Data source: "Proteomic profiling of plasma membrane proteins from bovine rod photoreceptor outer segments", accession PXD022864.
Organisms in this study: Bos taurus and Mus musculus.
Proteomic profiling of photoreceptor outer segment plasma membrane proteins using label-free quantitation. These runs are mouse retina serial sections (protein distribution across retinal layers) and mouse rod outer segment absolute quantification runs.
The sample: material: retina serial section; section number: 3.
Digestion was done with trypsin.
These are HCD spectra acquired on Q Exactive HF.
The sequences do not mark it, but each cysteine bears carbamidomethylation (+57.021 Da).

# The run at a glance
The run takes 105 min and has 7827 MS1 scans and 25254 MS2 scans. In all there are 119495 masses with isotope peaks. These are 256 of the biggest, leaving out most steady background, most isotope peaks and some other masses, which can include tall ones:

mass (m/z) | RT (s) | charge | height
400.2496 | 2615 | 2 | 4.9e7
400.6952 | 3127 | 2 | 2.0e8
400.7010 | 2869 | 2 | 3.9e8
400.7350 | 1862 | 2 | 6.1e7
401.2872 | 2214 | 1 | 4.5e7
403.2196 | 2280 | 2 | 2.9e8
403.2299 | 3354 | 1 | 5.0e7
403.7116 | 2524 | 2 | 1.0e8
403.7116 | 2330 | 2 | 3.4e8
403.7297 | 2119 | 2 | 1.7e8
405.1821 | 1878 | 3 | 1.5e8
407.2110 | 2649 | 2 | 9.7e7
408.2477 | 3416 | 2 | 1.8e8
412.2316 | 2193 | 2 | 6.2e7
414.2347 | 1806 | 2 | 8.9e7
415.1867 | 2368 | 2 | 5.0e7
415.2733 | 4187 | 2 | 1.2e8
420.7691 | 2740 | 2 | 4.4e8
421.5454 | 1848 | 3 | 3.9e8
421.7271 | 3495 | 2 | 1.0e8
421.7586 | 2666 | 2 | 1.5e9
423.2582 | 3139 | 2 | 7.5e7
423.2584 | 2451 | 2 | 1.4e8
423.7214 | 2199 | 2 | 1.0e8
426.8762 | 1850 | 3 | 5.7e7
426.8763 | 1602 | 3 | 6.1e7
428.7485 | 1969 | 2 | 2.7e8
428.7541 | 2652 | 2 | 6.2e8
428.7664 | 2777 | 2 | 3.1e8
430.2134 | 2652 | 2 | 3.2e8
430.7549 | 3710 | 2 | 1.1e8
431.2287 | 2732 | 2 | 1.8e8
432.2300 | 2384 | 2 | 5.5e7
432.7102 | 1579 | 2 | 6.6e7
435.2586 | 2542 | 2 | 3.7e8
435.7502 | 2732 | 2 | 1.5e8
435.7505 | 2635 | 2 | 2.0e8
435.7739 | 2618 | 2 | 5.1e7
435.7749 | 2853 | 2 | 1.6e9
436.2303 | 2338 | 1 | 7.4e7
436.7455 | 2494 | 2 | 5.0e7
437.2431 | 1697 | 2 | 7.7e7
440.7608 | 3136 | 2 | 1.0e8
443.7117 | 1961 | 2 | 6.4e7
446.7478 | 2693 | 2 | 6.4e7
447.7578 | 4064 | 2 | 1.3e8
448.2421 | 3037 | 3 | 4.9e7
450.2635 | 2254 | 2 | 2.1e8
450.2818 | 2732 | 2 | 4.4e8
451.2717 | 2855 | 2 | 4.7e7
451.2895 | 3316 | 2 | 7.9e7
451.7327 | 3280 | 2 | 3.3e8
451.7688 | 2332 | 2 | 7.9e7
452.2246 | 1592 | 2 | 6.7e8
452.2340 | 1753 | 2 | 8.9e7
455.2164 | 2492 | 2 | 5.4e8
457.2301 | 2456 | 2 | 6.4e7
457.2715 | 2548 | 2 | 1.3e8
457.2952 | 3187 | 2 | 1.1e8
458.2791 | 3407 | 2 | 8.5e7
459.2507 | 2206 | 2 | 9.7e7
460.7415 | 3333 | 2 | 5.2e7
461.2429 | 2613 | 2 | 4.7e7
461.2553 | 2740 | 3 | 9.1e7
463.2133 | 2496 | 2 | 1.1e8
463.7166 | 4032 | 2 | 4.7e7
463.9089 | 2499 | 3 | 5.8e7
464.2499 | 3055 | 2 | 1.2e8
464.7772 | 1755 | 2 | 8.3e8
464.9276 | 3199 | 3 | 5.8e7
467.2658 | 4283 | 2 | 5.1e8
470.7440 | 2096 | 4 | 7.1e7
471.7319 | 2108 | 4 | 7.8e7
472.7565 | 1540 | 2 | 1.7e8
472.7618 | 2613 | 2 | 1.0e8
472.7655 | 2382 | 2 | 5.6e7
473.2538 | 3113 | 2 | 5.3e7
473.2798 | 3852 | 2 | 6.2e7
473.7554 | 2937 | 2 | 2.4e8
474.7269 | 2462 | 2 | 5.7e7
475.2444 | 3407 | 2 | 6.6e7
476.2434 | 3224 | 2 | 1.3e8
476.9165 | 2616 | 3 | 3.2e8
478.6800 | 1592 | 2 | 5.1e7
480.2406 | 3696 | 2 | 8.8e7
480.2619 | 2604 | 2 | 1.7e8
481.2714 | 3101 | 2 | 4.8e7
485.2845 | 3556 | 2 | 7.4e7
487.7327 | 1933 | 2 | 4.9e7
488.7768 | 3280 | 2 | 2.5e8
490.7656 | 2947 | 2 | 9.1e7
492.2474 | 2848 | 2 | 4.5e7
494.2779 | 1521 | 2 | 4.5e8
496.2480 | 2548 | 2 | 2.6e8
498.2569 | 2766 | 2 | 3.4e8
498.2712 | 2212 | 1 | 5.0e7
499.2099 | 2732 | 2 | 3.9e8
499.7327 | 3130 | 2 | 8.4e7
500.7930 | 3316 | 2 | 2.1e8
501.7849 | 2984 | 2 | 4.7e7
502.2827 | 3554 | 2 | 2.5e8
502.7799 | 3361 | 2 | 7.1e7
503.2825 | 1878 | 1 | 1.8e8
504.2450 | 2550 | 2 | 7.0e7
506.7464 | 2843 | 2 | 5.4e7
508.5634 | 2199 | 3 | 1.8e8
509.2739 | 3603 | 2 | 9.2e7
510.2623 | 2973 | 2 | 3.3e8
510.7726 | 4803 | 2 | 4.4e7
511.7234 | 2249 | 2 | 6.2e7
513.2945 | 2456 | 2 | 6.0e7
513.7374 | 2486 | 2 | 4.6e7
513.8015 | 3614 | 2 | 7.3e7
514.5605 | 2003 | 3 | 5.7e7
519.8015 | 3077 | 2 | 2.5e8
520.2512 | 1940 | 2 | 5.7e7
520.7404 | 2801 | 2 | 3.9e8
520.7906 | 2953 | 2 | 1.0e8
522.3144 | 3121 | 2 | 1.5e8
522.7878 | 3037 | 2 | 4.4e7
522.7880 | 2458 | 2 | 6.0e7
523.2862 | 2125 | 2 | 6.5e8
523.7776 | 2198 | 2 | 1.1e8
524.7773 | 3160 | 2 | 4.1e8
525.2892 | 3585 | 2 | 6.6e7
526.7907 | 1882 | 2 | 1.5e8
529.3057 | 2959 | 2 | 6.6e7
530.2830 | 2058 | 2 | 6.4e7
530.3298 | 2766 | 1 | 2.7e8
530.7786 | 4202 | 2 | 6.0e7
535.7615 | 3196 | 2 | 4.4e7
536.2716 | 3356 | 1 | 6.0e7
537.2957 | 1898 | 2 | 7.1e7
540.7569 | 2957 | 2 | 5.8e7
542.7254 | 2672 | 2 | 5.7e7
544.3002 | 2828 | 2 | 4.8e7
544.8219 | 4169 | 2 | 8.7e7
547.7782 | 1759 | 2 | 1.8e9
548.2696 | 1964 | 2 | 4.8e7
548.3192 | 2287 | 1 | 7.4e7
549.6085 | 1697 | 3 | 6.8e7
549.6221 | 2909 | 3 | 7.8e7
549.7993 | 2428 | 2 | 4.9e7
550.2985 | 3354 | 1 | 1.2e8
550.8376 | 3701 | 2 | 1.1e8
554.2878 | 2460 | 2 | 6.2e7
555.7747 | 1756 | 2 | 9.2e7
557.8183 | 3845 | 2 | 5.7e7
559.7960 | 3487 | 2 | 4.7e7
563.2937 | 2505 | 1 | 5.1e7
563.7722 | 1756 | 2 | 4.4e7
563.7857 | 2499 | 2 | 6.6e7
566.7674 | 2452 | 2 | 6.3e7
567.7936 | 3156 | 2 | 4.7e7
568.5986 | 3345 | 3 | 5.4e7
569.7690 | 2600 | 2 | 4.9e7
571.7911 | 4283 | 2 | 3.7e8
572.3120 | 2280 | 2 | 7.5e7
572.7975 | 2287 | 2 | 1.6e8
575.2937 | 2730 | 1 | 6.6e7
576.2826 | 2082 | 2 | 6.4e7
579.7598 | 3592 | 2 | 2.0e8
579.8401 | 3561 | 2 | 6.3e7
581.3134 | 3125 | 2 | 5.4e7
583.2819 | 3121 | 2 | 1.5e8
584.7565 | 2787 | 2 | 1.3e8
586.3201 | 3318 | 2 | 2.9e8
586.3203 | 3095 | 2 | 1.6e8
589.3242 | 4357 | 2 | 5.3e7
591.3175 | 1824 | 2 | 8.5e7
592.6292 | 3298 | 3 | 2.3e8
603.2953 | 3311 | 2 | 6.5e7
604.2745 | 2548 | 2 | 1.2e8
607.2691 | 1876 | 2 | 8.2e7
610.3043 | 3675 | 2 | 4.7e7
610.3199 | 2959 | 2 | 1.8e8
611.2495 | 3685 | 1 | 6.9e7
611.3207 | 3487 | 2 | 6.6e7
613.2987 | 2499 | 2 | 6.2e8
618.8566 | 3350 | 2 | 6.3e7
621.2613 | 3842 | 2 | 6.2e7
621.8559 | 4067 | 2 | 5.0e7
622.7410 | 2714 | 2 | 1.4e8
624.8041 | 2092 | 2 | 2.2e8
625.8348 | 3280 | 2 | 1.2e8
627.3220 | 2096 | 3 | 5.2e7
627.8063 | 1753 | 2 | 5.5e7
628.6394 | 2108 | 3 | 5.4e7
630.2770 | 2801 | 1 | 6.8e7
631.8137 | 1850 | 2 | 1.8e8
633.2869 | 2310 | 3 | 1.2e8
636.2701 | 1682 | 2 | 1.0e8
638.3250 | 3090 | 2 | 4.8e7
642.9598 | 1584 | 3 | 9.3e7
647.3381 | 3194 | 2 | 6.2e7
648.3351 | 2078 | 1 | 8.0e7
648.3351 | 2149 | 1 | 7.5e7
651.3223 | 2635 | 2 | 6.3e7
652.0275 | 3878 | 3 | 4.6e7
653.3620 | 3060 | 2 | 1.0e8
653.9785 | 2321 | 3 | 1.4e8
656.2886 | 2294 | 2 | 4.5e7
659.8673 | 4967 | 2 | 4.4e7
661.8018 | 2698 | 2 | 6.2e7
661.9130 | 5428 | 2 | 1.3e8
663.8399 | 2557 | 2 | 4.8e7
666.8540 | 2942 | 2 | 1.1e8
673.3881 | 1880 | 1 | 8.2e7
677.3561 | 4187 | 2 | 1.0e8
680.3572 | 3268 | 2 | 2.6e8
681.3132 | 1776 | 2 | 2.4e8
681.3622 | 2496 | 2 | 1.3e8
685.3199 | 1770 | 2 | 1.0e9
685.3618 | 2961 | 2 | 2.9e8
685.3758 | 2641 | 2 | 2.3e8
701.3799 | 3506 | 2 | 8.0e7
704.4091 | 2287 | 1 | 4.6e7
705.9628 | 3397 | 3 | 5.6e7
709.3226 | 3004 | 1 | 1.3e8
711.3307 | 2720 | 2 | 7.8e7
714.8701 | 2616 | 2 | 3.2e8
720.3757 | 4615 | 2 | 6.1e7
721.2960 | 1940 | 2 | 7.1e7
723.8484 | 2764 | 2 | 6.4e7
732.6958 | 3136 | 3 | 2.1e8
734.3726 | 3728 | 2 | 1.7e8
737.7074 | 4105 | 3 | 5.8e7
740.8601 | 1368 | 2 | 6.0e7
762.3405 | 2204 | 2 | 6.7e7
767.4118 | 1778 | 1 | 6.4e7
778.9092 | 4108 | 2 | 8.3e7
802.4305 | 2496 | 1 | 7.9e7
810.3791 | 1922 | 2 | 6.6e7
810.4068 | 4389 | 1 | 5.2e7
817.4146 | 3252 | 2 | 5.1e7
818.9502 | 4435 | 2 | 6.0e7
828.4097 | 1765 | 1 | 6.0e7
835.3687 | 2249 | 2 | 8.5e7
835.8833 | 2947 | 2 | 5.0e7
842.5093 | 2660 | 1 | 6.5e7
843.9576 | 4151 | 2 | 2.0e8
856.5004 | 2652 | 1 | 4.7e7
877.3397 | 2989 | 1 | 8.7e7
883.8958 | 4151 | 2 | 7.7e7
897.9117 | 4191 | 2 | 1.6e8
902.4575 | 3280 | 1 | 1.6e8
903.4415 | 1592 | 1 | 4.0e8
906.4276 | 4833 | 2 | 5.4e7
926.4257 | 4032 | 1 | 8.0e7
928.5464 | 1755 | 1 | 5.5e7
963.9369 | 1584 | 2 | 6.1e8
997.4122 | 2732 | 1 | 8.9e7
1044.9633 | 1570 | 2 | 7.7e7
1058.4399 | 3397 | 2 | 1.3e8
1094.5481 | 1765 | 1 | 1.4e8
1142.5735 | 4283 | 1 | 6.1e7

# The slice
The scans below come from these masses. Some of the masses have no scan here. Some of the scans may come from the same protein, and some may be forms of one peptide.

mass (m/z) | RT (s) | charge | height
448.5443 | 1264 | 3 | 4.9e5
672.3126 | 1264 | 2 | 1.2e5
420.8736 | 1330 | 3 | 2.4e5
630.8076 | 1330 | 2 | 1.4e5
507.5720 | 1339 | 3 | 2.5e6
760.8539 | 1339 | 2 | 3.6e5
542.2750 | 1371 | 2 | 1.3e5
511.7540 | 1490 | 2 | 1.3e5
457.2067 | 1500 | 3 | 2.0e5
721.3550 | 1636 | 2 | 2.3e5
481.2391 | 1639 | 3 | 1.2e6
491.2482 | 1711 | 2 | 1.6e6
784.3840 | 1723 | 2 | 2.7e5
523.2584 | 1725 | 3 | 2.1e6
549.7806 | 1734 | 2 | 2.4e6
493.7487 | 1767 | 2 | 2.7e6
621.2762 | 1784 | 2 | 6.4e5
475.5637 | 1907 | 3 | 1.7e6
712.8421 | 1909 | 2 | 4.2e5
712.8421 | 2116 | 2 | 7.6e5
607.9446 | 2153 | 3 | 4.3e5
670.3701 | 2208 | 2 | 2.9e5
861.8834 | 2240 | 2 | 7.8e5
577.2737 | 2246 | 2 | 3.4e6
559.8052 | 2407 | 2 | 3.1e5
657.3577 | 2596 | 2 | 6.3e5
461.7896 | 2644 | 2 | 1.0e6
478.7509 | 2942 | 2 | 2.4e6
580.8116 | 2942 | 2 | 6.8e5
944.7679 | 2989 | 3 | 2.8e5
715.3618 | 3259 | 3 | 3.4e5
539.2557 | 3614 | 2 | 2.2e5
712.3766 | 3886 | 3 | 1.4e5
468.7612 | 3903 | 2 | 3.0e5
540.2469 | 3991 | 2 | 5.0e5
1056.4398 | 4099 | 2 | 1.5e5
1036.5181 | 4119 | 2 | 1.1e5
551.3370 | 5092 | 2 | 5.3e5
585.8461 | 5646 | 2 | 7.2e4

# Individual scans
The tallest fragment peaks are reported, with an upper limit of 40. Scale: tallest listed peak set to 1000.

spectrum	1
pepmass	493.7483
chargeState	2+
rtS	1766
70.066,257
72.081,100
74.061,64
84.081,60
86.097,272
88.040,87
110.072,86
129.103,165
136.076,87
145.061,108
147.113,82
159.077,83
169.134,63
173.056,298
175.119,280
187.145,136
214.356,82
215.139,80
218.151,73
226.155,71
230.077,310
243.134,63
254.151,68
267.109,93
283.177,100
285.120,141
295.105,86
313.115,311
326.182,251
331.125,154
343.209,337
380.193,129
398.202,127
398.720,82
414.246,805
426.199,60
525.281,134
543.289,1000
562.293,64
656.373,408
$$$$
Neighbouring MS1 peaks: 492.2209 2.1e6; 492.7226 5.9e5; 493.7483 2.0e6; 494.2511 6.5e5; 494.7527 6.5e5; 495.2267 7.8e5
Matched peaks: 175.119 y(1) +R | 343.209 y(3) +PA | 414.246 y(4) +A | 543.289 y(5) +E | 656.373 y(6) +L | 173.056 b(2) +DG | 230.077 b(3) +G | 331.125 b(4) +T | 326.182 y(3)-17 | 525.281 y(5)-18 | 398.720 y(8)-18(2+) | 313.115 b(4)-18 | 426.199 b(5)-18 | 88.040 a(1) | 145.061 a(2) | 159.077 int GT | 187.145 int TL-28 | 215.139 int TL | 243.134 int LE | 70.066 imm P | 74.061 imm T | 86.097 imm L/I
Sequence: DGGTLEAPAR
Posterior probability: 0.99

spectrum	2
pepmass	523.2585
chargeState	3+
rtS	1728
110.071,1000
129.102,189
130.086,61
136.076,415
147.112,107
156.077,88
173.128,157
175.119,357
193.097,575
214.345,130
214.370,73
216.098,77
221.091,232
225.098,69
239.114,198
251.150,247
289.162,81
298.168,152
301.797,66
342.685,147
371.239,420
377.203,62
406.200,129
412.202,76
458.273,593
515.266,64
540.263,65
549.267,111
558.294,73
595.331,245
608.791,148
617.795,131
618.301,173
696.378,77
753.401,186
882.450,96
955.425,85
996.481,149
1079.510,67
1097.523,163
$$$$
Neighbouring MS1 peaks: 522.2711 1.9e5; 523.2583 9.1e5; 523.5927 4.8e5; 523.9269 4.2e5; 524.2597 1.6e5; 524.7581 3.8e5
Matched peaks: 175.119 y(1) +R | 371.239 y(3) +PV | 458.273 y(4) +S | 595.331 y(5) +H | 298.168 y(5)(2+) | 696.378 y(6) +T | 753.401 y(7) +G | 377.203 y(7)(2+) | 882.450 y(8) +E | 996.481 y(9) +N | 1097.523 y(10) +T | 549.267 y(10)(2+) | 617.795 y(11)(2+) +H | 412.202 y(11)(3+) | 221.091 b(2) +GY | 289.162 y(5)-18(2+) | 1079.510 y(10)-18 | 540.263 y(10)-18(2+) | 608.791 y(11)-18(2+) | 955.425 b(9)-18 | 193.097 a(2) | 216.098 int TN | 225.098 int HS | 239.114 int HT | 251.150 int LH | 110.071 imm H | 136.076 imm Y | 618.301 y(11)(2+) 13C
Sequence: GYLHTNEGTHSPVR
Posterior probability: 0.99

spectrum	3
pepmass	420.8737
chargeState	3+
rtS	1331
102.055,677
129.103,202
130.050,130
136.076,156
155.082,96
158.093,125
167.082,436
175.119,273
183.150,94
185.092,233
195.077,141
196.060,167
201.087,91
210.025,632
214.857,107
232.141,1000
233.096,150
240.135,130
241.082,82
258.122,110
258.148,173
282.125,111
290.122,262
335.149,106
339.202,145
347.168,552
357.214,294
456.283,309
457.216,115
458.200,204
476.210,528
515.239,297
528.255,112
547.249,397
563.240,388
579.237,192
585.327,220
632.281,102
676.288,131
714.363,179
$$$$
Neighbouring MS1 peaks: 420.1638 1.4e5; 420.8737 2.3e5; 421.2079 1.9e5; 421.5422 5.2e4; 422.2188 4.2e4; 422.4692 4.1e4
Matched peaks: 175.119 y(1) +R | 232.141 y(2) +G | 347.168 y(3) +N[Deamidated] | 476.210 y(4) +E | 547.249 y(5) +A | 676.288 y(6) +E | 258.148 b(2) +KE | 357.214 b(3) +V | 456.283 b(4) +V | 585.327 b(5) +E | 714.363 b(6) +E | 515.239 b(9)(2+) +AEN[Deamidated] | 158.093 y(1)-17 | 458.200 y(4)-18 | 240.135 b(2)-18 | 339.202 b(3)-18 | 201.087 int EA | 102.055 imm E
Sequence: KEVVEEAEN[Deamidated]GR
Posterior probability: 0.99

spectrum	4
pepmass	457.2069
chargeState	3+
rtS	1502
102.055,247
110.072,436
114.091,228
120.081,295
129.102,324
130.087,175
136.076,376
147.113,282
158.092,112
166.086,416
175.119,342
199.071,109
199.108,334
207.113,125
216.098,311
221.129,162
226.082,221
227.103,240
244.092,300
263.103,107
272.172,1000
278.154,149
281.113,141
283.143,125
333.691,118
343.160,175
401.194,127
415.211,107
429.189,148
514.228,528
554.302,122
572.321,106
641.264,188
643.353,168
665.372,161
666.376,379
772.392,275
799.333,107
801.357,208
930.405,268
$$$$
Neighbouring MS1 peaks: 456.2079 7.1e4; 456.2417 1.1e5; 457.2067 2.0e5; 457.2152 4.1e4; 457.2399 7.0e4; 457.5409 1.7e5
Matched peaks: 147.113 y(1) +K | 278.154 y(2) +M | 415.211 y(3) +H | 801.357 y(6) +EQE | 930.405 y(7) +E | 514.228 y(8)(2+) +P | 244.092 b(2) +NE | 343.160 b(3) +V | 129.102 y(1)-18 | 130.087 y(1)-17 | 226.082 b(2)-18 | 216.098 a(2) | 102.055 imm E | 110.072 imm H
Sequence: NEVPEEQEHMK
Posterior probability: 0.99

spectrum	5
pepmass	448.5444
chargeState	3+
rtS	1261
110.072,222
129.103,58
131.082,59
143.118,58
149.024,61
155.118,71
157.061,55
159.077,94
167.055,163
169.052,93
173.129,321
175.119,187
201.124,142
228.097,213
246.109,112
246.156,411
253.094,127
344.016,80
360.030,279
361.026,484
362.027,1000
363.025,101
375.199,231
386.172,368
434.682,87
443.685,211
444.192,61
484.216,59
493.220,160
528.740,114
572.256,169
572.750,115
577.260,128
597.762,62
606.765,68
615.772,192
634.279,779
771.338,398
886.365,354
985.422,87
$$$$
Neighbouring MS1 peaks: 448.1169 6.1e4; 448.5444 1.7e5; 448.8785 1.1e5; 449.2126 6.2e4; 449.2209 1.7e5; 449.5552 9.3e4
Matched peaks: 175.119 y(1) +R | 246.156 y(2) +A | 375.199 y(3) +E | 577.260 y(5) +SD | 634.279 y(6) +G | 771.338 y(7) +H | 386.172 y(7)(2+) | 886.365 y(8) +D | 443.685 y(8)(2+) | 493.220 y(9)(2+) +V | 528.740 y(10)(2+) +A | 572.256 y(11)(2+) +S | 615.772 y(12)(2+) +S | 201.124 b(2) +LS | 434.682 y(8)-18(2+) | 484.216 y(9)-18(2+) | 606.765 y(12)-18(2+) | 173.129 a(2) | 131.082 int SA-28 | 159.077 int SA | 228.097 int SSA-18 | 246.109 int SSA | 253.094 int DH | 110.072 imm H
Sequence: LSSAVDHGSDEAR
Posterior probability: 0.99

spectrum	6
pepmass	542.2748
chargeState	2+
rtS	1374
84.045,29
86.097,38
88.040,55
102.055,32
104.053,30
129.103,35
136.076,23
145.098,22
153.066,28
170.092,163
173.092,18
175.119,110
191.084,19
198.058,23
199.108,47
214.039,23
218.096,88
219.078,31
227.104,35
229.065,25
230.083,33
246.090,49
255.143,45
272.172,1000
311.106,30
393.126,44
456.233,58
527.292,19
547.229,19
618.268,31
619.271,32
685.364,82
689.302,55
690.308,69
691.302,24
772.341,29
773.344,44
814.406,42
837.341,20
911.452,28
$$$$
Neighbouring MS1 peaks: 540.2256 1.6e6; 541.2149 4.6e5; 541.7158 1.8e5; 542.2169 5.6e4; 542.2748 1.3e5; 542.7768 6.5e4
Matched peaks: 175.119 y(1) +R | 272.172 y(2) +P | 527.292 y(5) +GPT | 685.364 y(7) +GT | 814.406 y(8) +E | 911.452 y(9) +P | 456.233 y(9)(2+) | 173.092 b(2) +AT | 255.143 y(2)-17 | 145.098 a(2) | 199.108 int TP | 227.104 int PE | 84.045 imm E-18 | 102.055 imm E
Sequence: ATPEGTGPTPR
Posterior probability: 0.99

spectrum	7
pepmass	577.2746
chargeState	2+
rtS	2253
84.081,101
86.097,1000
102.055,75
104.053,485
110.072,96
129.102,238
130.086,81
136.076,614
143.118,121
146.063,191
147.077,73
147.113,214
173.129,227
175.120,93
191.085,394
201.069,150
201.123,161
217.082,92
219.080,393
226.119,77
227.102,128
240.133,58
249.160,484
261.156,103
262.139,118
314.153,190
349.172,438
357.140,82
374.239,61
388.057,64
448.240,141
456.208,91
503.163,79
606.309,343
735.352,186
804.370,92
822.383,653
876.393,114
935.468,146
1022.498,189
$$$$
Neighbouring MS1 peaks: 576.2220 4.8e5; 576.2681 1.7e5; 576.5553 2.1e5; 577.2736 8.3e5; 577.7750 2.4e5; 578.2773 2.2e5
Matched peaks: 147.113 y(1) +K | 262.139 y(2) +D | 349.172 y(3) +S | 448.240 y(4) +V | 606.309 y(6) +GT | 735.352 y(7) +E | 822.383 y(8) +S | 935.468 y(9) +I | 1022.498 y(10) +S | 219.080 b(2) +MS | 129.102 y(1)-18 | 130.086 y(1)-17 | 804.370 y(8)-18 | 201.069 b(2)-18 | 314.153 b(3)-18 | 191.085 a(2) | 173.129 int SI-28 | 201.123 int SI | 217.082 int SE | 84.081 imm K-17 | 86.097 imm L/I | 102.055 imm E | 104.053 imm M
Sequence: MSISEGTVSDK
Posterior probability: 0.99

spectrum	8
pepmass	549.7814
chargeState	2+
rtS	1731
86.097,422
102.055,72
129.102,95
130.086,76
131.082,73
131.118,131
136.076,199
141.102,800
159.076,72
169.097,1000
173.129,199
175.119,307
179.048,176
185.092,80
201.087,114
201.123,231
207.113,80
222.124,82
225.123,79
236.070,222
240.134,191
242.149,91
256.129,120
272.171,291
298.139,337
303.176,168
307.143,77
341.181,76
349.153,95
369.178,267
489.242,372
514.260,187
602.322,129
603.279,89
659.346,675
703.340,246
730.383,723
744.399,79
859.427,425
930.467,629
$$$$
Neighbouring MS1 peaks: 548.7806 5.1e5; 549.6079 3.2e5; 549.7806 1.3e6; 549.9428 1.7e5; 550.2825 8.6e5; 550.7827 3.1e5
Matched peaks: 175.119 y(1) +R | 303.176 y(3) +GA | 489.242 y(5) +GE | 602.322 y(6) +I | 659.346 y(7) +G | 730.383 y(8) +A | 859.427 y(9) +E | 930.467 y(10) +A | 514.260 y(11)(2+) +P | 169.097 b(2) +AP | 240.134 b(3) +A | 369.178 b(4) +E | 222.124 b(3)-18 | 141.102 a(2) | 341.181 a(4) | 201.087 int AE | 242.149 int AGI | 298.139 int PAE | 86.097 imm L/I | 102.055 imm E
Sequence: APAEAGIGEGAR
Posterior probability: 0.99

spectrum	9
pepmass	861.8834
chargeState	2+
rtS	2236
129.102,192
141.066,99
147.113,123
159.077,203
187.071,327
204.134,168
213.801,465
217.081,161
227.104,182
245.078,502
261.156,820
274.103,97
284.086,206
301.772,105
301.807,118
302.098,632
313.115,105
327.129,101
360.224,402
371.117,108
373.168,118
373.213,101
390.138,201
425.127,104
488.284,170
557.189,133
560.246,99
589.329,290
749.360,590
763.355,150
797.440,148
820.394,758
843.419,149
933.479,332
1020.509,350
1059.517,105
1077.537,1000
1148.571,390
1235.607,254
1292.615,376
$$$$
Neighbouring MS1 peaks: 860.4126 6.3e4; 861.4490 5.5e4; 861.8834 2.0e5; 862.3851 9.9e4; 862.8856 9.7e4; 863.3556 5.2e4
Matched peaks: 147.113 y(1) +K | 204.134 y(2) +G | 261.156 y(3) +G | 360.224 y(4) +V | 488.284 y(5) +Q | 589.329 y(6) +T | 749.360 y(7) +C | 820.394 y(8) +A | 933.479 y(9) +L | 1020.509 y(10) +S | 1077.537 y(11) +G | 1148.571 y(12) +A | 1235.607 y(13) +S | 1292.615 y(14) +G | 187.071 b(2) +GE | 302.098 b(3) +D | 129.102 y(1)-18 | 1059.517 y(11)-18 | 284.086 b(3)-18 | 557.189 b(6)-18 | 159.077 a(2) | 274.103 a(3) | 217.081 int ED-28 | 245.078 int ED
Sequence: GEDEGSAGSLACTQVGGK
Posterior probability: 0.99

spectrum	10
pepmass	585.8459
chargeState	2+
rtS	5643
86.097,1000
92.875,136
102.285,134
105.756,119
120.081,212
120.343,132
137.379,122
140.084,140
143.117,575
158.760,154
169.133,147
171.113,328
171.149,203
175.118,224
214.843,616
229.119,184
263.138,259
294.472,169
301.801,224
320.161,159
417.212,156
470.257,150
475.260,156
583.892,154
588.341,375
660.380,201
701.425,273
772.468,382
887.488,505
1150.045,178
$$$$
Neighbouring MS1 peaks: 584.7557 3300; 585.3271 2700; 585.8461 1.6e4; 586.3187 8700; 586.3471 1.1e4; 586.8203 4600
Matched peaks: 175.118 y(1) +R | 475.260 y(4) +QTA | 588.341 y(5) +L | 701.425 y(6) +L | 772.468 y(7) +A | 887.488 y(8) +D | 171.113 b(2) +GI | 470.257 b(5) +LDA | 143.117 a(2) | 229.119 int LD | 86.097 imm L/I
Sequence: GILDALLQTAR
Posterior probability: 0.95

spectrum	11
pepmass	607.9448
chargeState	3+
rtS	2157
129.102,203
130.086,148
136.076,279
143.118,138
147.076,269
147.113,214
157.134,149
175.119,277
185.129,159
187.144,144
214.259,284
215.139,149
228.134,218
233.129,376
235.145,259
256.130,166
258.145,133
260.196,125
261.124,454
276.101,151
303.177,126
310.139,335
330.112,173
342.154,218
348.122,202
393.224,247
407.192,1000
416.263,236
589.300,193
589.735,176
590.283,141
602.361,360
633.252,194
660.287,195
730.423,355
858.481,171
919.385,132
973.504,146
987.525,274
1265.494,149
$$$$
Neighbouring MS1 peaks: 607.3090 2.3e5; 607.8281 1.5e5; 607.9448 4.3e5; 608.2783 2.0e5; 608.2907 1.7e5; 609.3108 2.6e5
Matched peaks: 175.119 y(1) +R | 660.287 y(5) | 919.385 y(7) +CV | 589.735 y(10)(2+) +GSD | 1265.494 y(11) +S | 633.252 y(11)(2+) | 256.130 b(3)-18
Sequence: ATTIAVSGSDCVCHSTR
Posterior probability: 0.90

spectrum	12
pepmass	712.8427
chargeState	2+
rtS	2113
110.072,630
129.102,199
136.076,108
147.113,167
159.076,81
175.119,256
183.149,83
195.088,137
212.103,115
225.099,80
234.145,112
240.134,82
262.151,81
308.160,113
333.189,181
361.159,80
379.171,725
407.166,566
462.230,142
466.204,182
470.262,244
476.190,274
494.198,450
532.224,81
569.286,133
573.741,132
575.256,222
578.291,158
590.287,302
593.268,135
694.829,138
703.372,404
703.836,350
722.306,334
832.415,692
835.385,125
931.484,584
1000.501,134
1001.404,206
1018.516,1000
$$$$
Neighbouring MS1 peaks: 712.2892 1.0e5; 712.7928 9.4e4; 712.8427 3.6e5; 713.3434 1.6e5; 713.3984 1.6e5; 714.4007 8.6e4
Matched peaks: 175.119 y(1) +R | 262.151 y(2) +S | 333.189 y(3) +A | 462.230 y(4) +E | 590.287 y(5) +Q | 703.372 y(6) +I | 832.415 y(7) +E | 931.484 y(8) +V | 1018.516 y(9) +S | 578.291 y(10)(2+) +H | 407.166 b(4) | 494.198 b(5) +S | 593.268 b(6) +V | 722.306 b(7) +E | 1000.501 y(9)-18 | 569.286 y(10)-18(2+) | 476.190 b(5)-18 | 575.256 b(6)-18 | 379.171 a(4) | 466.204 a(5) | 703.836 p-18(2+) | 159.076 int GT | 225.099 int HS | 470.262 int VEIQ | 110.072 imm H
Sequence: [Gln->pyro-Glu]-QGTHSVEIQEASR
Posterior probability: 0.99

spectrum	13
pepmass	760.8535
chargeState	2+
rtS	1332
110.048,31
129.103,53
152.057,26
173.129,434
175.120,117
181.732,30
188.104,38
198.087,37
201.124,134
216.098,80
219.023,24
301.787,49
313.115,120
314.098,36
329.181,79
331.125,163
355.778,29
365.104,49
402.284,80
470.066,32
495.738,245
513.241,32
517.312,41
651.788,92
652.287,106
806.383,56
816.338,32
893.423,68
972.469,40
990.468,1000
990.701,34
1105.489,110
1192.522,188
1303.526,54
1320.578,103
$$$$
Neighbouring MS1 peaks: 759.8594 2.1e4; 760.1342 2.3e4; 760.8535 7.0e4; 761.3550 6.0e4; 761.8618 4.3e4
Matched peaks: 175.120 y(1) +R | 402.284 y(3) +VK | 517.312 y(4) +D | 806.383 y(6) +CE | 893.423 y(7) +S | 990.468 y(8) +P | 495.738 y(8)(2+) | 1105.489 y(9) +D | 1192.522 y(10) +S | 1320.578 y(11) +Q | 201.124 b(2) +TV | 329.181 b(3) +Q | 972.469 y(8)-18 | 651.788 y(11)-18(2+) | 652.287 y(11)-17(2+) | 513.241 b(5)-18 | 173.129 a(2) | 188.104 int QS-28 | 198.087 int QS-18 | 216.098 int QS | 313.115 int QSD-18 | 331.125 int QSD
Sequence: TVQSDPSCEDVKR
Posterior probability: 0.99

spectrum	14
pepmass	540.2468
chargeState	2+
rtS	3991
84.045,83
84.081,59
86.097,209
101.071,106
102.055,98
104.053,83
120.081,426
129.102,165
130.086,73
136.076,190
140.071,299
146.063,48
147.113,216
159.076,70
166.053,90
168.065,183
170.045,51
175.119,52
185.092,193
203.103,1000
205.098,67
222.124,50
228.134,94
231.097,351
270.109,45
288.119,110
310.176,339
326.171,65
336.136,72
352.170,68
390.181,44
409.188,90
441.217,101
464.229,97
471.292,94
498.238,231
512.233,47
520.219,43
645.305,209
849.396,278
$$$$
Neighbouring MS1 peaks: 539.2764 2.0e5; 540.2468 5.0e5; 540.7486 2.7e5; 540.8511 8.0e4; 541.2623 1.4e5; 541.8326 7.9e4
Matched peaks: 147.113 y(1) +K | 310.176 y(2) +Y | 441.217 y(3) +M | 498.238 y(4) +G | 645.305 y(5) +F | 849.396 y(7) +GF | 231.097 b(2) +TE | 288.119 b(3) +G | 129.102 y(1)-18 | 130.086 y(1)-17 | 270.109 b(3)-18 | 203.103 a(2) | 205.098 int GF | 336.136 int FGM | 409.188 int GFFG | 84.045 imm E-18 | 84.081 imm K-17 | 102.055 imm E | 104.053 imm M | 120.081 imm F | 136.076 imm Y
Sequence: TEGFFGMYK
Posterior probability: 0.99

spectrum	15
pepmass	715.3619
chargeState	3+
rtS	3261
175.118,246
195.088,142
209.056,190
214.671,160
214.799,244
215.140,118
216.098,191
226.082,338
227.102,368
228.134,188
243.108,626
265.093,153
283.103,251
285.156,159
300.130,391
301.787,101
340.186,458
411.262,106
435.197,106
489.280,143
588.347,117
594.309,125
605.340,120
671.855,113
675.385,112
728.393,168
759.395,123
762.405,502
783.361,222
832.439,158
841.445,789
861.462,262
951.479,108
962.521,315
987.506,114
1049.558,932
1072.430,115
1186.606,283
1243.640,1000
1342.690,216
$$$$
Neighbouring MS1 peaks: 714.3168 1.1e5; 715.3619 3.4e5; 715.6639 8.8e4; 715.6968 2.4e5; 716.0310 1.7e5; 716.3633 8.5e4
Matched peaks: 175.118 y(1) +R | 489.280 y(4) +SQV | 588.347 y(5) +V | 675.385 y(6) +S | 762.405 y(7) +S | 962.521 y(9) +TV | 1049.558 y(10) +S | 1186.606 y(11) +H | 1243.640 y(12) +G | 1342.690 y(13) +V | 671.855 y(13)(2+) | 728.393 y(14)(2+) +L | 841.445 y(16)(2+) +PE | 951.479 y(18)(2+) +GY | 243.108 b(2) +NQ | 300.130 b(3) +G | 832.439 y(16)-18(2+) | 226.082 b(2)-17 | 283.103 b(3)-17 | 195.088 int GH | 216.098 int SQ | 227.102 int PE | 228.134 int QV | 340.186 int PEL
Sequence: NQGYPELVGHSTVSSVSQVR
Posterior probability: 0.99

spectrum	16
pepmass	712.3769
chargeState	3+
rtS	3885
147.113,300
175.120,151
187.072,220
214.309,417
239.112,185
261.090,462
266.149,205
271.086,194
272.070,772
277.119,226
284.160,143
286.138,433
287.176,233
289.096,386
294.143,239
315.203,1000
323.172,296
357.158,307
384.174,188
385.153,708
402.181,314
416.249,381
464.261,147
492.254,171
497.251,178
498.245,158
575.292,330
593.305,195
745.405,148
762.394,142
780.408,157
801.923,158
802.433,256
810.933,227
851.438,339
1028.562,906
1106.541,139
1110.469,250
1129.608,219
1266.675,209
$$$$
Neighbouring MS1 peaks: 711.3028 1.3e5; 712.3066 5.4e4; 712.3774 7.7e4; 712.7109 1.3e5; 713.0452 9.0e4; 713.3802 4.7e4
Matched peaks: 147.113 y(1) +K | 315.203 y(3) +PA | 416.249 y(4) +T | 745.405 y(7) +TEV | 1028.562 y(10) +PSV | 1129.608 y(11) +T | 1266.675 y(12) +H | 810.933 y(16)(2+) | 289.096 b(2) +QC | 402.181 b(3) +L | 801.923 y(16)-18(2+) | 271.086 b(2)-18 | 272.070 b(2)-17 | 384.174 b(3)-18 | 385.153 b(3)-17 | 497.251 b(4)-18 | 498.245 b(4)-17 | 780.408 b(7)-18 | 851.438 b(8)-18 | 239.112 int HT | 266.149 int PSV-18 | 284.160 int PSV | 286.138 int TPS | 492.254 int PSVAH | 593.305 int PSVAHT
Sequence: QCLLPSVAHTPSVTEVTPAK
Posterior probability: 0.99

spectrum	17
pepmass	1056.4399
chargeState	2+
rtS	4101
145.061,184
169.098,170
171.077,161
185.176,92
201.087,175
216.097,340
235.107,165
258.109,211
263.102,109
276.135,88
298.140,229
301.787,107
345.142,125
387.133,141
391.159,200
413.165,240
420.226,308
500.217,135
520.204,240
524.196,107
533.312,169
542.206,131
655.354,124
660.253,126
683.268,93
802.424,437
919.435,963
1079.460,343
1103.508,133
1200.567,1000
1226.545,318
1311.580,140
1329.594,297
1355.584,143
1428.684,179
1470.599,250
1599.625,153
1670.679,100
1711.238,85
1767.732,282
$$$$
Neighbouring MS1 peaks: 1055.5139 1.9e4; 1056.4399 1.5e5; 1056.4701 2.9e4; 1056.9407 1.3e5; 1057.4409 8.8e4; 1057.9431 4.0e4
Matched peaks: 420.226 y(3) +CLK | 533.312 y(4) +I | 919.435 y(7) +PCE | 1079.460 y(8) +C | 1226.545 y(9) +F | 1355.584 y(10) +E | 1470.599 y(11) +D | 1599.625 y(12) +E | 1670.679 y(13) +A | 1767.732 y(14) +P | 145.061 b(2) +SG | 216.097 b(3) +A | 345.142 b(4) +E | 169.098 int PA | 201.087 int AE | 258.109 int GAE | 298.140 int AEP | 387.133 int PCE | 413.165 int PAED | 500.217 int PCEI | 542.206 int PAEDE
Sequence: SGAEPAEDEFCPCEICLK
Posterior probability: 0.99

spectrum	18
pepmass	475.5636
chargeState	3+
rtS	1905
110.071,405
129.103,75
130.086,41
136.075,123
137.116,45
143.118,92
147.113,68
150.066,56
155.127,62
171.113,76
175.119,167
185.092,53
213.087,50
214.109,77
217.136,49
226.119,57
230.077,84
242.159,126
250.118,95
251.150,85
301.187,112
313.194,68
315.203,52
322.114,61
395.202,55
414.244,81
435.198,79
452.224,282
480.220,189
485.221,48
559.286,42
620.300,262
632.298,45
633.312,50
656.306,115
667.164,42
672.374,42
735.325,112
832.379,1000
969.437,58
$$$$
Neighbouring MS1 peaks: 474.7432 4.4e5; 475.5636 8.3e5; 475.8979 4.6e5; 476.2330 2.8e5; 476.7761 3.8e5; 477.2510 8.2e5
Matched peaks: 175.119 y(1) +R | 620.300 y(6) | 735.325 y(7) +D | 832.379 y(8) +P | 969.437 y(9) +H | 485.221 y(9)(2+) | 656.306 y(13)(2+) | 171.113 b(2) +LG | 143.118 a(2) | 185.092 int PD-28 | 213.087 int PD | 230.077 int GGD | 251.150 int LH | 110.071 imm H
Sequence: LGGDLHPDATSGER
Posterior probability: 0.99

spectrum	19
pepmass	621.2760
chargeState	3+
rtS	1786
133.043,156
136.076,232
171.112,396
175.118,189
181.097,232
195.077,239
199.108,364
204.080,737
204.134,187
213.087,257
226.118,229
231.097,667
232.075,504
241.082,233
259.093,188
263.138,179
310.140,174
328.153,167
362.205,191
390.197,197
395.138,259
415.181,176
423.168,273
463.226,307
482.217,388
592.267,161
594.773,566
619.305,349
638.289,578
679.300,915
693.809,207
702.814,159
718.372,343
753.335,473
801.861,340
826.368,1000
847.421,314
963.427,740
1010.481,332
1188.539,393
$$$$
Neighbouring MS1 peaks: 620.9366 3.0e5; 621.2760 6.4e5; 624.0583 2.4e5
Matched peaks: 175.118 y(1) +R | 463.226 y(4) +SNS | 592.267 y(5) +E | 679.300 y(6) +S | 826.368 y(7) +F | 963.427 y(8) +H | 482.217 y(8)(2+) | 1188.539 y(10) +PQ | 594.773 y(10)(2+) | 638.289 y(11)(2+) +S | 702.814 y(12)(2+) +E | 753.335 y(13)(2+) +T | 801.861 y(14)(2+) +P | 259.093 b(2) +EE | 693.809 y(12)-18(2+) | 241.082 b(2)-18 | 231.097 a(2) | 328.153 a(3) | 171.112 int PT-28 | 181.097 int PT-18 | 199.108 int PT | 226.118 int PQ | 415.181 int PTES
Sequence: EEPTESPQHFSESNSR via the M+1 peak
Posterior probability: 0.90

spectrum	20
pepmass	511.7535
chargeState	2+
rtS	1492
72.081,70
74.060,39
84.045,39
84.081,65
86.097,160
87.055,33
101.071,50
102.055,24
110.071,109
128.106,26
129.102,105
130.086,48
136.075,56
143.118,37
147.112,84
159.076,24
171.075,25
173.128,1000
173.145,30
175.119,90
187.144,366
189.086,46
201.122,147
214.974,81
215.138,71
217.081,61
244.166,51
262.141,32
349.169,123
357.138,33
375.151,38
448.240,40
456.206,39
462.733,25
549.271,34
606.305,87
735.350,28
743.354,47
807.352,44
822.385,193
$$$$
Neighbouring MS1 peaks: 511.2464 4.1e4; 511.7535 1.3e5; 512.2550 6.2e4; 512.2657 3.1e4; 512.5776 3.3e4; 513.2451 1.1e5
Relative to scan 7, the neutral mass is about 131.04 Da lighter. Recurring here: that scan's y(1), y(2), y(3), y(4), y(6), y(7) and y(8).
Matched peaks: 147.112 y(1) +K | 262.141 y(2) +D | 349.169 y(3) +S | 448.240 y(4) +V | 606.305 y(6) +GT | 735.350 y(7) +E | 822.385 y(8) +S | 201.122 b(2) +SI | 129.102 y(1)-18 | 130.086 y(1)-17 | 456.206 b(5)-18 | 743.354 b(8)-18 | 173.128 a(2) | 159.076 int GT | 189.086 int SE-28 | 217.081 int SE | 375.151 int SEGT | 72.081 imm V | 74.060 imm T | 84.045 imm E-18 | 84.081 imm K-17 | 86.097 imm L/I | 102.055 imm E
Sequence: SISEGTVSDK
Posterior probability: 0.99

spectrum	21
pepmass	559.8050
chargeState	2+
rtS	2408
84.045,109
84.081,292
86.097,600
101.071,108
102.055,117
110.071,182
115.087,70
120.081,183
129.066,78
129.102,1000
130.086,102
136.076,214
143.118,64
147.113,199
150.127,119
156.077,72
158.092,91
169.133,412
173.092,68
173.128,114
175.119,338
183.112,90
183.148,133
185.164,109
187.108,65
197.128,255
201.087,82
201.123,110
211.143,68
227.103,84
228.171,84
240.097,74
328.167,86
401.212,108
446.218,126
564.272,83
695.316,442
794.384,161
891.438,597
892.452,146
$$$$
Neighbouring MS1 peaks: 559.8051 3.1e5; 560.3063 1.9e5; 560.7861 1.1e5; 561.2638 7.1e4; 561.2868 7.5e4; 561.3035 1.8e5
Matched peaks: 175.119 y(1) +R | 401.212 y(3) +PE | 564.272 y(4) +Y | 695.316 y(5) +M | 794.384 y(6) +V | 891.438 y(7) +P | 446.218 y(7)(2+) | 228.171 b(2) +KV | 158.092 y(1)-17 | 211.143 b(2)-17 | 328.167 int PVM | 84.045 imm E-18 | 84.081 imm K-17 | 102.055 imm E | 136.076 imm Y
Sequence: KVPVMYPER
Posterior probability: 0.99

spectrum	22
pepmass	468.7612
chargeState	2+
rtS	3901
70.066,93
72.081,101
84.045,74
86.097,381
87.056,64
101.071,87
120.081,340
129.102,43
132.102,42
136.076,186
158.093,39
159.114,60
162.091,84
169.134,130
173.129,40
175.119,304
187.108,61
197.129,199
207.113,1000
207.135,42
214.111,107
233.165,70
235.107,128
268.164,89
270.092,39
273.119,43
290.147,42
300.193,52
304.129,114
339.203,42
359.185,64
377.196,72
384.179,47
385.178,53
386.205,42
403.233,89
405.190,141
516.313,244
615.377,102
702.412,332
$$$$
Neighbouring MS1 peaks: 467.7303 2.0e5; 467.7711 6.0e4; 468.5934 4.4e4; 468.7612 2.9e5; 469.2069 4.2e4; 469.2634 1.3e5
Matched peaks: 175.119 y(1) +R | 290.147 y(2) +D | 403.233 y(3) +L | 516.313 y(4) +L | 615.377 y(5) +V | 702.412 y(6) +S | 235.107 b(2) +SF | 158.093 y(1)-17 | 273.119 y(2)-17 | 386.205 y(3)-17 | 304.129 b(3)-18 | 207.113 a(2) | 159.114 int SV-28 | 187.108 int SV | 300.193 int SVL | 72.081 imm V | 86.097 imm L/I | 120.081 imm F
Sequence: SFSVLLDR
Posterior probability: 0.99

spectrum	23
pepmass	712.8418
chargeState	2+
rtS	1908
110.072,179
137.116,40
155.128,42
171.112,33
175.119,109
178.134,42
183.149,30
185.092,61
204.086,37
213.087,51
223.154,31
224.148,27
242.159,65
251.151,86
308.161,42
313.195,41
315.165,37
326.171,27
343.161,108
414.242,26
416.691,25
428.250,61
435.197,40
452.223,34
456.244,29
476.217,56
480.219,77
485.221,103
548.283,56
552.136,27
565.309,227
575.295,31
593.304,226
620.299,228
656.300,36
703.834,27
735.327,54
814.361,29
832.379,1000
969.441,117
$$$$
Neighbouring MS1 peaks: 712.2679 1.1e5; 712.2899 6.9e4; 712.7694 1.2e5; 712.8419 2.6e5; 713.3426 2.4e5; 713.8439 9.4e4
Same neutral mass as scan 18, at another charge and at about the same time. The peaks in common include scan 18's b(2), y(1), y(6), y(7), y(8), y(9), y(9)(2+) and y(13)(2+).
Matched peaks: 175.119 y(1) +R | 620.299 y(6) | 735.327 y(7) +D | 832.379 y(8) +P | 416.691 y(8)(2+) | 969.441 y(9) +H | 485.221 y(9)(2+) | 656.300 y(13)(2+) | 171.112 b(2) +LG | 343.161 b(4) +GD | 456.244 b(5) +L | 593.304 b(6) +H | 814.361 y(8)-18 | 476.217 y(9)-18(2+) | 575.295 b(6)-18 | 315.165 a(4) | 428.250 a(5) | 565.309 a(6) | 703.834 p-18(2+) | 185.092 int PD-28 | 213.087 int PD | 223.154 int LH-28 | 251.151 int LH | 110.072 imm H
Sequence: LGGDLHPDATSGER
Posterior probability: 0.99

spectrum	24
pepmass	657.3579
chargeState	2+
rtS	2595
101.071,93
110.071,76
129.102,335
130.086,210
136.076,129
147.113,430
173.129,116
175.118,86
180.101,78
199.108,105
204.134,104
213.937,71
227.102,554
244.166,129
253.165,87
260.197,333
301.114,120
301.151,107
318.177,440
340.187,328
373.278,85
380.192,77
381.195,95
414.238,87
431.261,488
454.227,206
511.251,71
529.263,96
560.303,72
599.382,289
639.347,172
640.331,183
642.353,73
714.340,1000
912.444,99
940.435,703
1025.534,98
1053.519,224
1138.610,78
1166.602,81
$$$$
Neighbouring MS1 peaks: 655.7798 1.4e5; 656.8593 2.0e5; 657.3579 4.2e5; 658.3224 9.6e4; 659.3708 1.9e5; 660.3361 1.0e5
Matched peaks: 147.113 y(1) +K | 260.197 y(2) +L | 373.278 y(3) +I | 599.382 y(5) +PE | 714.340 b(6) | 940.435 b(8) +PE | 1053.519 b(9) +I | 1166.602 b(10) +L | 129.102 y(1)-18 | 130.086 y(1)-17 | 253.165 b(2)-17 | 912.444 a(8) | 1138.610 a(10) | 199.108 int PE-28 | 227.102 int PE | 340.187 int PEI
Sequence: LRAEEDPEILK via the M+1 peak
Posterior probability: 0.65
Alternatives: none of these, probability 0.35

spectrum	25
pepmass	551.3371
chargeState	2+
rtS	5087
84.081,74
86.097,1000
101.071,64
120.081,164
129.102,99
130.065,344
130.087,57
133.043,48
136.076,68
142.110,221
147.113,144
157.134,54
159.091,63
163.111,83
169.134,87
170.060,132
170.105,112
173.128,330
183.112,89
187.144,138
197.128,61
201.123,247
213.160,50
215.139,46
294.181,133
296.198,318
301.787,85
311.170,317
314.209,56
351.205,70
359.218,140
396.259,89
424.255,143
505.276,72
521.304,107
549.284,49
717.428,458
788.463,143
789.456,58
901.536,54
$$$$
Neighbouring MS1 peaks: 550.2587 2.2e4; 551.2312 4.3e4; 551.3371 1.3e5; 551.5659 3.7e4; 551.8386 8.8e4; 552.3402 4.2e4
Matched peaks: 147.113 y(1) +K | 294.181 y(2) +F | 521.304 y(4) +NI | 717.428 y(6) +PV | 359.218 y(6)(2+) | 788.463 y(7) +A | 901.536 y(8) +L | 201.123 b(2) +LS | 314.209 b(3) +L | 129.102 y(1)-18 | 130.087 y(1)-17 | 183.112 b(2)-18 | 296.198 b(3)-18 | 173.128 a(2) | 169.134 int PV-28 | 197.128 int PV | 311.170 int PVN | 424.255 int PVNI | 84.081 imm K-17 | 86.097 imm L/I | 120.081 imm F
Sequence: LSLAPVNIFK
Posterior probability: 0.99

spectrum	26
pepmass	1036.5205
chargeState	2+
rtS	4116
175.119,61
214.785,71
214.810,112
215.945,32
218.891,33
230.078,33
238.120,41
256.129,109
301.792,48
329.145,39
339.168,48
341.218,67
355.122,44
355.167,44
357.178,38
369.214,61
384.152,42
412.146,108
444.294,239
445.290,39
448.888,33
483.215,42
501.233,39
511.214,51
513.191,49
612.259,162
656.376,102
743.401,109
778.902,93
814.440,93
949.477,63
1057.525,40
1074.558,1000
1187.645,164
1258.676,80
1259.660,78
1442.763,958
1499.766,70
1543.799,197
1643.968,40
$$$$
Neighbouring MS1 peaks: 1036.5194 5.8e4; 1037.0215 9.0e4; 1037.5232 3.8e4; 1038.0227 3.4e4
Matched peaks: 175.119 y(1) +R | 444.294 y(4) +AVV | 656.376 y(6) +PD | 743.401 y(7) +S | 814.440 y(8) +A | 1074.558 y(10) +PY | 1187.645 y(11) +L | 1258.676 y(12) +A | 1442.763 y(14) +PS | 1543.799 y(15) +T | 1057.525 y(10)-17 | 355.122 b(4)-18 | 412.146 b(5)-18 | 511.214 b(6)-18 | 612.259 b(7)-18 | 230.078 int DGG | 238.120 int PSA-18 | 256.129 int PSA | 329.145 int DGGV | 357.178 int TPSA | 369.214 int PSAL
Sequence: EADGGVTPSALPYASPDAVVR
Posterior probability: 0.99

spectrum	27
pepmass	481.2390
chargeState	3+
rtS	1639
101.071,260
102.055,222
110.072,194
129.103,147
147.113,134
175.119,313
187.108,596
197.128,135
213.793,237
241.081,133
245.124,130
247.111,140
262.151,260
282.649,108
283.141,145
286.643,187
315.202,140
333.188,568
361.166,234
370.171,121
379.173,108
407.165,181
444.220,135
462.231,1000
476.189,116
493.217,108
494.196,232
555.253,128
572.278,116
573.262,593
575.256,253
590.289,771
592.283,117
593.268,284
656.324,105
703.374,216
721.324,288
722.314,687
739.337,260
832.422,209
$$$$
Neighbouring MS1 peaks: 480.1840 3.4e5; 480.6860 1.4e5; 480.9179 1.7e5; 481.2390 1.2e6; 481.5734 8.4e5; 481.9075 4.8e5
Relative to scan 12, this peptide measures about 17.02 Da heavier. Shared peaks include that scan's y(1), y(2), y(3), y(4), y(5), y(6) and y(7). Moved by the same mass: that scan's b(7) to 739.337.
Matched peaks: 175.119 y(1) +R | 262.151 y(2) +S | 333.188 y(3) +A | 462.231 y(4) +E | 590.289 y(5) +Q | 703.374 y(6) +I | 832.422 y(7) +E | 739.337 b(7) | 370.171 b(7)(2+) | 245.124 y(2)-17 | 444.220 y(4)-18 | 572.278 y(5)-18 | 573.262 y(5)-17 | 286.643 y(5)-18(2+) | 407.165 b(4)-17 | 493.217 b(5)-18 | 494.196 b(5)-17 | 247.111 b(5)-18(2+) | 592.283 b(6)-18 | 593.268 b(6)-17 | 721.324 b(7)-18 | 722.314 b(7)-17 | 361.166 b(7)-18(2+) | 101.071 a(1) | 187.108 int SV | 102.055 imm E | 110.072 imm H
Sequence: QGTHSVEIQEASR
Posterior probability: 0.99

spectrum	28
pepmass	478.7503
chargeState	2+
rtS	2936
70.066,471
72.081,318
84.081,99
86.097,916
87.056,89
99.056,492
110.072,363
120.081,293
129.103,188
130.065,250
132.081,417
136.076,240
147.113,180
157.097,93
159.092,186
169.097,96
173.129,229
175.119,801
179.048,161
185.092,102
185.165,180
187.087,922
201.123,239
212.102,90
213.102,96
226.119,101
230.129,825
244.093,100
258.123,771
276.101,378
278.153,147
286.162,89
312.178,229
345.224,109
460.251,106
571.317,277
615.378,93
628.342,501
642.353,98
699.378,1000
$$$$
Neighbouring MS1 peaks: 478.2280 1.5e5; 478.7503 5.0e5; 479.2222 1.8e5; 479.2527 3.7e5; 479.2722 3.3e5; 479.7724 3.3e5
Matched peaks: 175.119 y(1) +R | 571.317 y(5) | 286.162 y(5)(2+) | 628.342 y(6) +G | 699.378 y(7) +A | 258.123 b(2) +AW | 230.129 a(2) | 169.097 int PA | 226.119 int AGP | 70.066 imm P | 86.097 imm L/I | 159.092 imm W
Sequence: AWAGPALDR
Posterior probability: 0.99

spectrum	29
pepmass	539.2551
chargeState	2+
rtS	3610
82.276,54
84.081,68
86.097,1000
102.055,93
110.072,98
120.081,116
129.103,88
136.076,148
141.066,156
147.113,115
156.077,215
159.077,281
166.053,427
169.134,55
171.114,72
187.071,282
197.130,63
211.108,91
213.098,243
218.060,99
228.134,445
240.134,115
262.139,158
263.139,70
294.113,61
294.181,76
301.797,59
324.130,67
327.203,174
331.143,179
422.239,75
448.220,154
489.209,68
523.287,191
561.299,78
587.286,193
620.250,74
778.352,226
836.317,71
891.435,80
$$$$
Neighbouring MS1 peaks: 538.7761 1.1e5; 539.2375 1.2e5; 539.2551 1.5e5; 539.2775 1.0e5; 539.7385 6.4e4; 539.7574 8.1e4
Matched peaks: 147.113 y(1) +K | 262.139 y(2) +D | 448.220 y(3) +W | 561.299 y(4) +L | 778.352 y(6) +GC | 891.435 y(7) +L | 187.071 b(2) +GE | 129.103 y(1)-18 | 159.077 a(2) | 331.143 int LGC | 84.081 imm K-17 | 86.097 imm L/I | 102.055 imm E
Sequence: GELGCLWDK
Posterior probability: 0.99

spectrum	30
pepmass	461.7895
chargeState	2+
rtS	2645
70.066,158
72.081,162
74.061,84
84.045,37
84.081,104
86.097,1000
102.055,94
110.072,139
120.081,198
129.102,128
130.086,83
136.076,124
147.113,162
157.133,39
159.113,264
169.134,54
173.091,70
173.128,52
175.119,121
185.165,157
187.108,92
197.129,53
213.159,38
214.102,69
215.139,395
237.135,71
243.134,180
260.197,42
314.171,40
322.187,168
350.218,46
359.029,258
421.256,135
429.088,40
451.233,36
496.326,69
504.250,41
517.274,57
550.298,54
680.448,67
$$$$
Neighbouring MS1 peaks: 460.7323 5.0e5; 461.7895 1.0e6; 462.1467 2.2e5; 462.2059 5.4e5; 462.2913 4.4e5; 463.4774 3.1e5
Matched peaks: 147.113 y(1) +K | 260.197 y(2) +I | 496.326 y(4) +HV | 680.448 y(6) +AI | 243.134 b(2) +LE | 314.171 b(3) +A | 129.102 y(1)-18 | 130.086 y(1)-17 | 215.139 a(2) | 185.165 int VI-28 | 213.159 int VI | 237.135 int HV | 322.187 int AIH | 350.218 int IHV | 421.256 int AIHV | 451.233 int EAIH | 72.081 imm V | 84.045 imm E-18 | 84.081 imm K-17 | 86.097 imm L/I | 102.055 imm E | 110.072 imm H
Sequence: LEAIHVIK
Posterior probability: 0.98

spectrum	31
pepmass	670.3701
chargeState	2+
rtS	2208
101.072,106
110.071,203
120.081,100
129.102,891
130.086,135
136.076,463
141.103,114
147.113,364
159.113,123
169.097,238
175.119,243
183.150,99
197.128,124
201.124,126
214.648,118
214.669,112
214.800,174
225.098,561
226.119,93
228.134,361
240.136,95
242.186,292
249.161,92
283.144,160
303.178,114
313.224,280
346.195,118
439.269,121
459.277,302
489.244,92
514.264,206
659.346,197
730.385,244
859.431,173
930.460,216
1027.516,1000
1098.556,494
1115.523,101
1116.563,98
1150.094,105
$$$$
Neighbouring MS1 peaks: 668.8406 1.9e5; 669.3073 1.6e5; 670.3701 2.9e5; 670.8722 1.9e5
Relative to scan 8, this peptide measures about 241.18 Da heavier. The peaks in common include that scan's y(1), y(3), y(5), y(7), y(8), y(9), y(10) and y(11)(2+).
Matched peaks: 175.119 y(1) +R | 303.178 y(3) +GA | 489.244 y(5) +GE | 659.346 y(7) +GI | 730.385 y(8) +A | 859.431 y(9) +E | 930.460 y(10) +A | 1027.516 y(11) +P | 514.264 y(11)(2+) | 1098.556 y(12) +A | 242.186 b(2) +LK | 313.224 b(3) +A | 228.134 int GIG | 240.136 int APA
Sequence: LKAPAEAGIGEGAR
Posterior probability: 0.99

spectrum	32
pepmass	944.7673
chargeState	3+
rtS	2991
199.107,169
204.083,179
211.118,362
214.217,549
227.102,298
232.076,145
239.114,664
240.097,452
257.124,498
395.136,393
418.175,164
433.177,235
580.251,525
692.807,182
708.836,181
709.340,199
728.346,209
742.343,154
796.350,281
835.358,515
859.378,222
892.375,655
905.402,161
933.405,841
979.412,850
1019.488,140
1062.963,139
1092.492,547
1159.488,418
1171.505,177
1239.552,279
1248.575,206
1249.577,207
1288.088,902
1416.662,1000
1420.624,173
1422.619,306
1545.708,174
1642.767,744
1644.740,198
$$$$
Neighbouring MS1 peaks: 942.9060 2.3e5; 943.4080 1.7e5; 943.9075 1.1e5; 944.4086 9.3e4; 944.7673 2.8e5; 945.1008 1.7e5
Matched peaks: 835.358 y(7) | 418.175 y(7)(2+) | 892.375 y(8) +G | 979.412 y(9) +S | 1092.492 y(10) +L | 1248.575 y(12) +GV | 1416.662 y(14) +PA | 708.836 y(14)(2+) | 1545.708 y(15) +E | 1642.767 y(16) +P | 1239.552 y(24)(2+) | 1288.088 y(25)(2+) +P | 257.124 b(2) +QQ | 239.114 b(2)-18 | 240.097 b(2)-17 | 905.402 b(9)-18 | 1171.505 b(11)-18 | 199.107 int PE-28 | 227.102 int PE | 709.340 y(14)(2+) 13C | 1249.577 y(12) 13C
Sequence: QQPPEGATNEHPEPAGVLSGPGSVCCR via the M+1 peak
Posterior probability: 0.90

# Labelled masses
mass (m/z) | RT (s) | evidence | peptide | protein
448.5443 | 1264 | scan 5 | LSSAVDHGSDEAR | Cct2
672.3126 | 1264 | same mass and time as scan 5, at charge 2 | LSSAVDHGSDEAR | Cct2
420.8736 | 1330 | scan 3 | KEVVEEAEN[Deamidated]GR | Ptma
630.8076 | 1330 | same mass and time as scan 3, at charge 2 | KEVVEEAEN[Deamidated]GR | Ptma
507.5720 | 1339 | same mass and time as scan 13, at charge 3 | TVQSDPSCEDVKR | Arl6
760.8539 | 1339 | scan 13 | TVQSDPSCEDVKR | Arl6
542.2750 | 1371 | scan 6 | ATPEGTGPTPR | Rp1l1
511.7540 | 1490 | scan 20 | SISEGTVSDK | Map1b
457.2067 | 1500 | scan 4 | NEVPEEQEHMK | Agpat5
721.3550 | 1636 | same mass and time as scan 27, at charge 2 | QGTHSVEIQEASR | Rp1l1
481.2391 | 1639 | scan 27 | QGTHSVEIQEASR | Rp1l1
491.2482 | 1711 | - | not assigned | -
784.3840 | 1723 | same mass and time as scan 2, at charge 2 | GYLHTNEGTHSPVR | Slc25a35
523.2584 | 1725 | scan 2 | GYLHTNEGTHSPVR | Slc25a35
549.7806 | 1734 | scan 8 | APAEAGIGEGAR | Rp1l1
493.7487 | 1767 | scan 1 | DGGTLEAPAR | Rp1l1
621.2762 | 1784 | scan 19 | EEPTESPQHFSESNSR via the M+1 peak | Rp1l1
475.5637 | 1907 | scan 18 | LGGDLHPDATSGER | Rp1l1
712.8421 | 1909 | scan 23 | LGGDLHPDATSGER | Rp1l1
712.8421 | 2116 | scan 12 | [Gln->pyro-Glu]-QGTHSVEIQEASR | Rp1l1
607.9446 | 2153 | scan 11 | ATTIAVSGSDCVCHSTR | Rp1l1
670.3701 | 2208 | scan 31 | LKAPAEAGIGEGAR | Rp1l1
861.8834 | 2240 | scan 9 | GEDEGSAGSLACTQVGGK | Rp1l1
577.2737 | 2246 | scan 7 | MSISEGTVSDK | Map1b
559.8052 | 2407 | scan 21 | KVPVMYPER | Rp1l1
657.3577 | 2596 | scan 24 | LRAEEDPEILK via the M+1 peak (uncertain) | Rp1l1, if the peptide is right
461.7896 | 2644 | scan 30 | LEAIHVIK | Cct2
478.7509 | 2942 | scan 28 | AWAGPALDR | Rp1l1
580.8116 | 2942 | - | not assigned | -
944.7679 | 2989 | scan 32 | QQPPEGATNEHPEPAGVLSGPGSVCCR via the M+1 peak | Rp1l1
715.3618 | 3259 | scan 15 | NQGYPELVGHSTVSSVSQVR | Rp1l1
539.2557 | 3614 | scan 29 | GELGCLWDK | Rp1l1
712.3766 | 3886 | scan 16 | QCLLPSVAHTPSVTEVTPAK | Rp1l1
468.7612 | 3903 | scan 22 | SFSVLLDR | Rp1l1
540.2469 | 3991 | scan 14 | TEGFFGMYK | Slc25a35
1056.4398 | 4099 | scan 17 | SGAEPAEDEFCPCEICLK | Rp1l1
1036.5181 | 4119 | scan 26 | EADGGVTPSALPYASPDAVVR | Rp1l1
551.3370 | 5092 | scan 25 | LSLAPVNIFK | Cct2
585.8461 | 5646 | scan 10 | GILDALLQTAR | Slc25a35

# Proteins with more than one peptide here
- Scans 1, 6, 8, 9, 11, 12, 15, 16, 17, 18, 19, 21, 22, 23, 26, 27, 28, 29, 31 and 32: 18 peptides of Retinitis pigmentosa 1-like 1 protein (Rp1l1, Q8CGM2). These scans cover residues 23-42, 302-310, 432-442, 750-766, 789-797, 806-813, 911-931, 979-1033, 1205-1224, 1332-1347, 1521-1538, 1681-1703, 1804-1812 and 1831-1848 of its 1859 residues. Scan 24 may belong here too.
- Scans 2, 10 and 14: 3 peptides of Solute carrier family 25 member 35 (Slc25a35, Q5SWT3). These scans cover residues 91-104 and 249-268 of its 300 residues.
- Scans 5, 25 and 30: 3 peptides of T-complex protein 1 subunit beta (Cct2, P80314). These scans cover residues 4-13, 142-154 and 196-203 of its 535 residues.
- Scans 7 and 20: 2 peptides of Microtubule-associated protein 1B (Map1b, P14873). These scans cover residues 1515-1525 of its 2464 residues.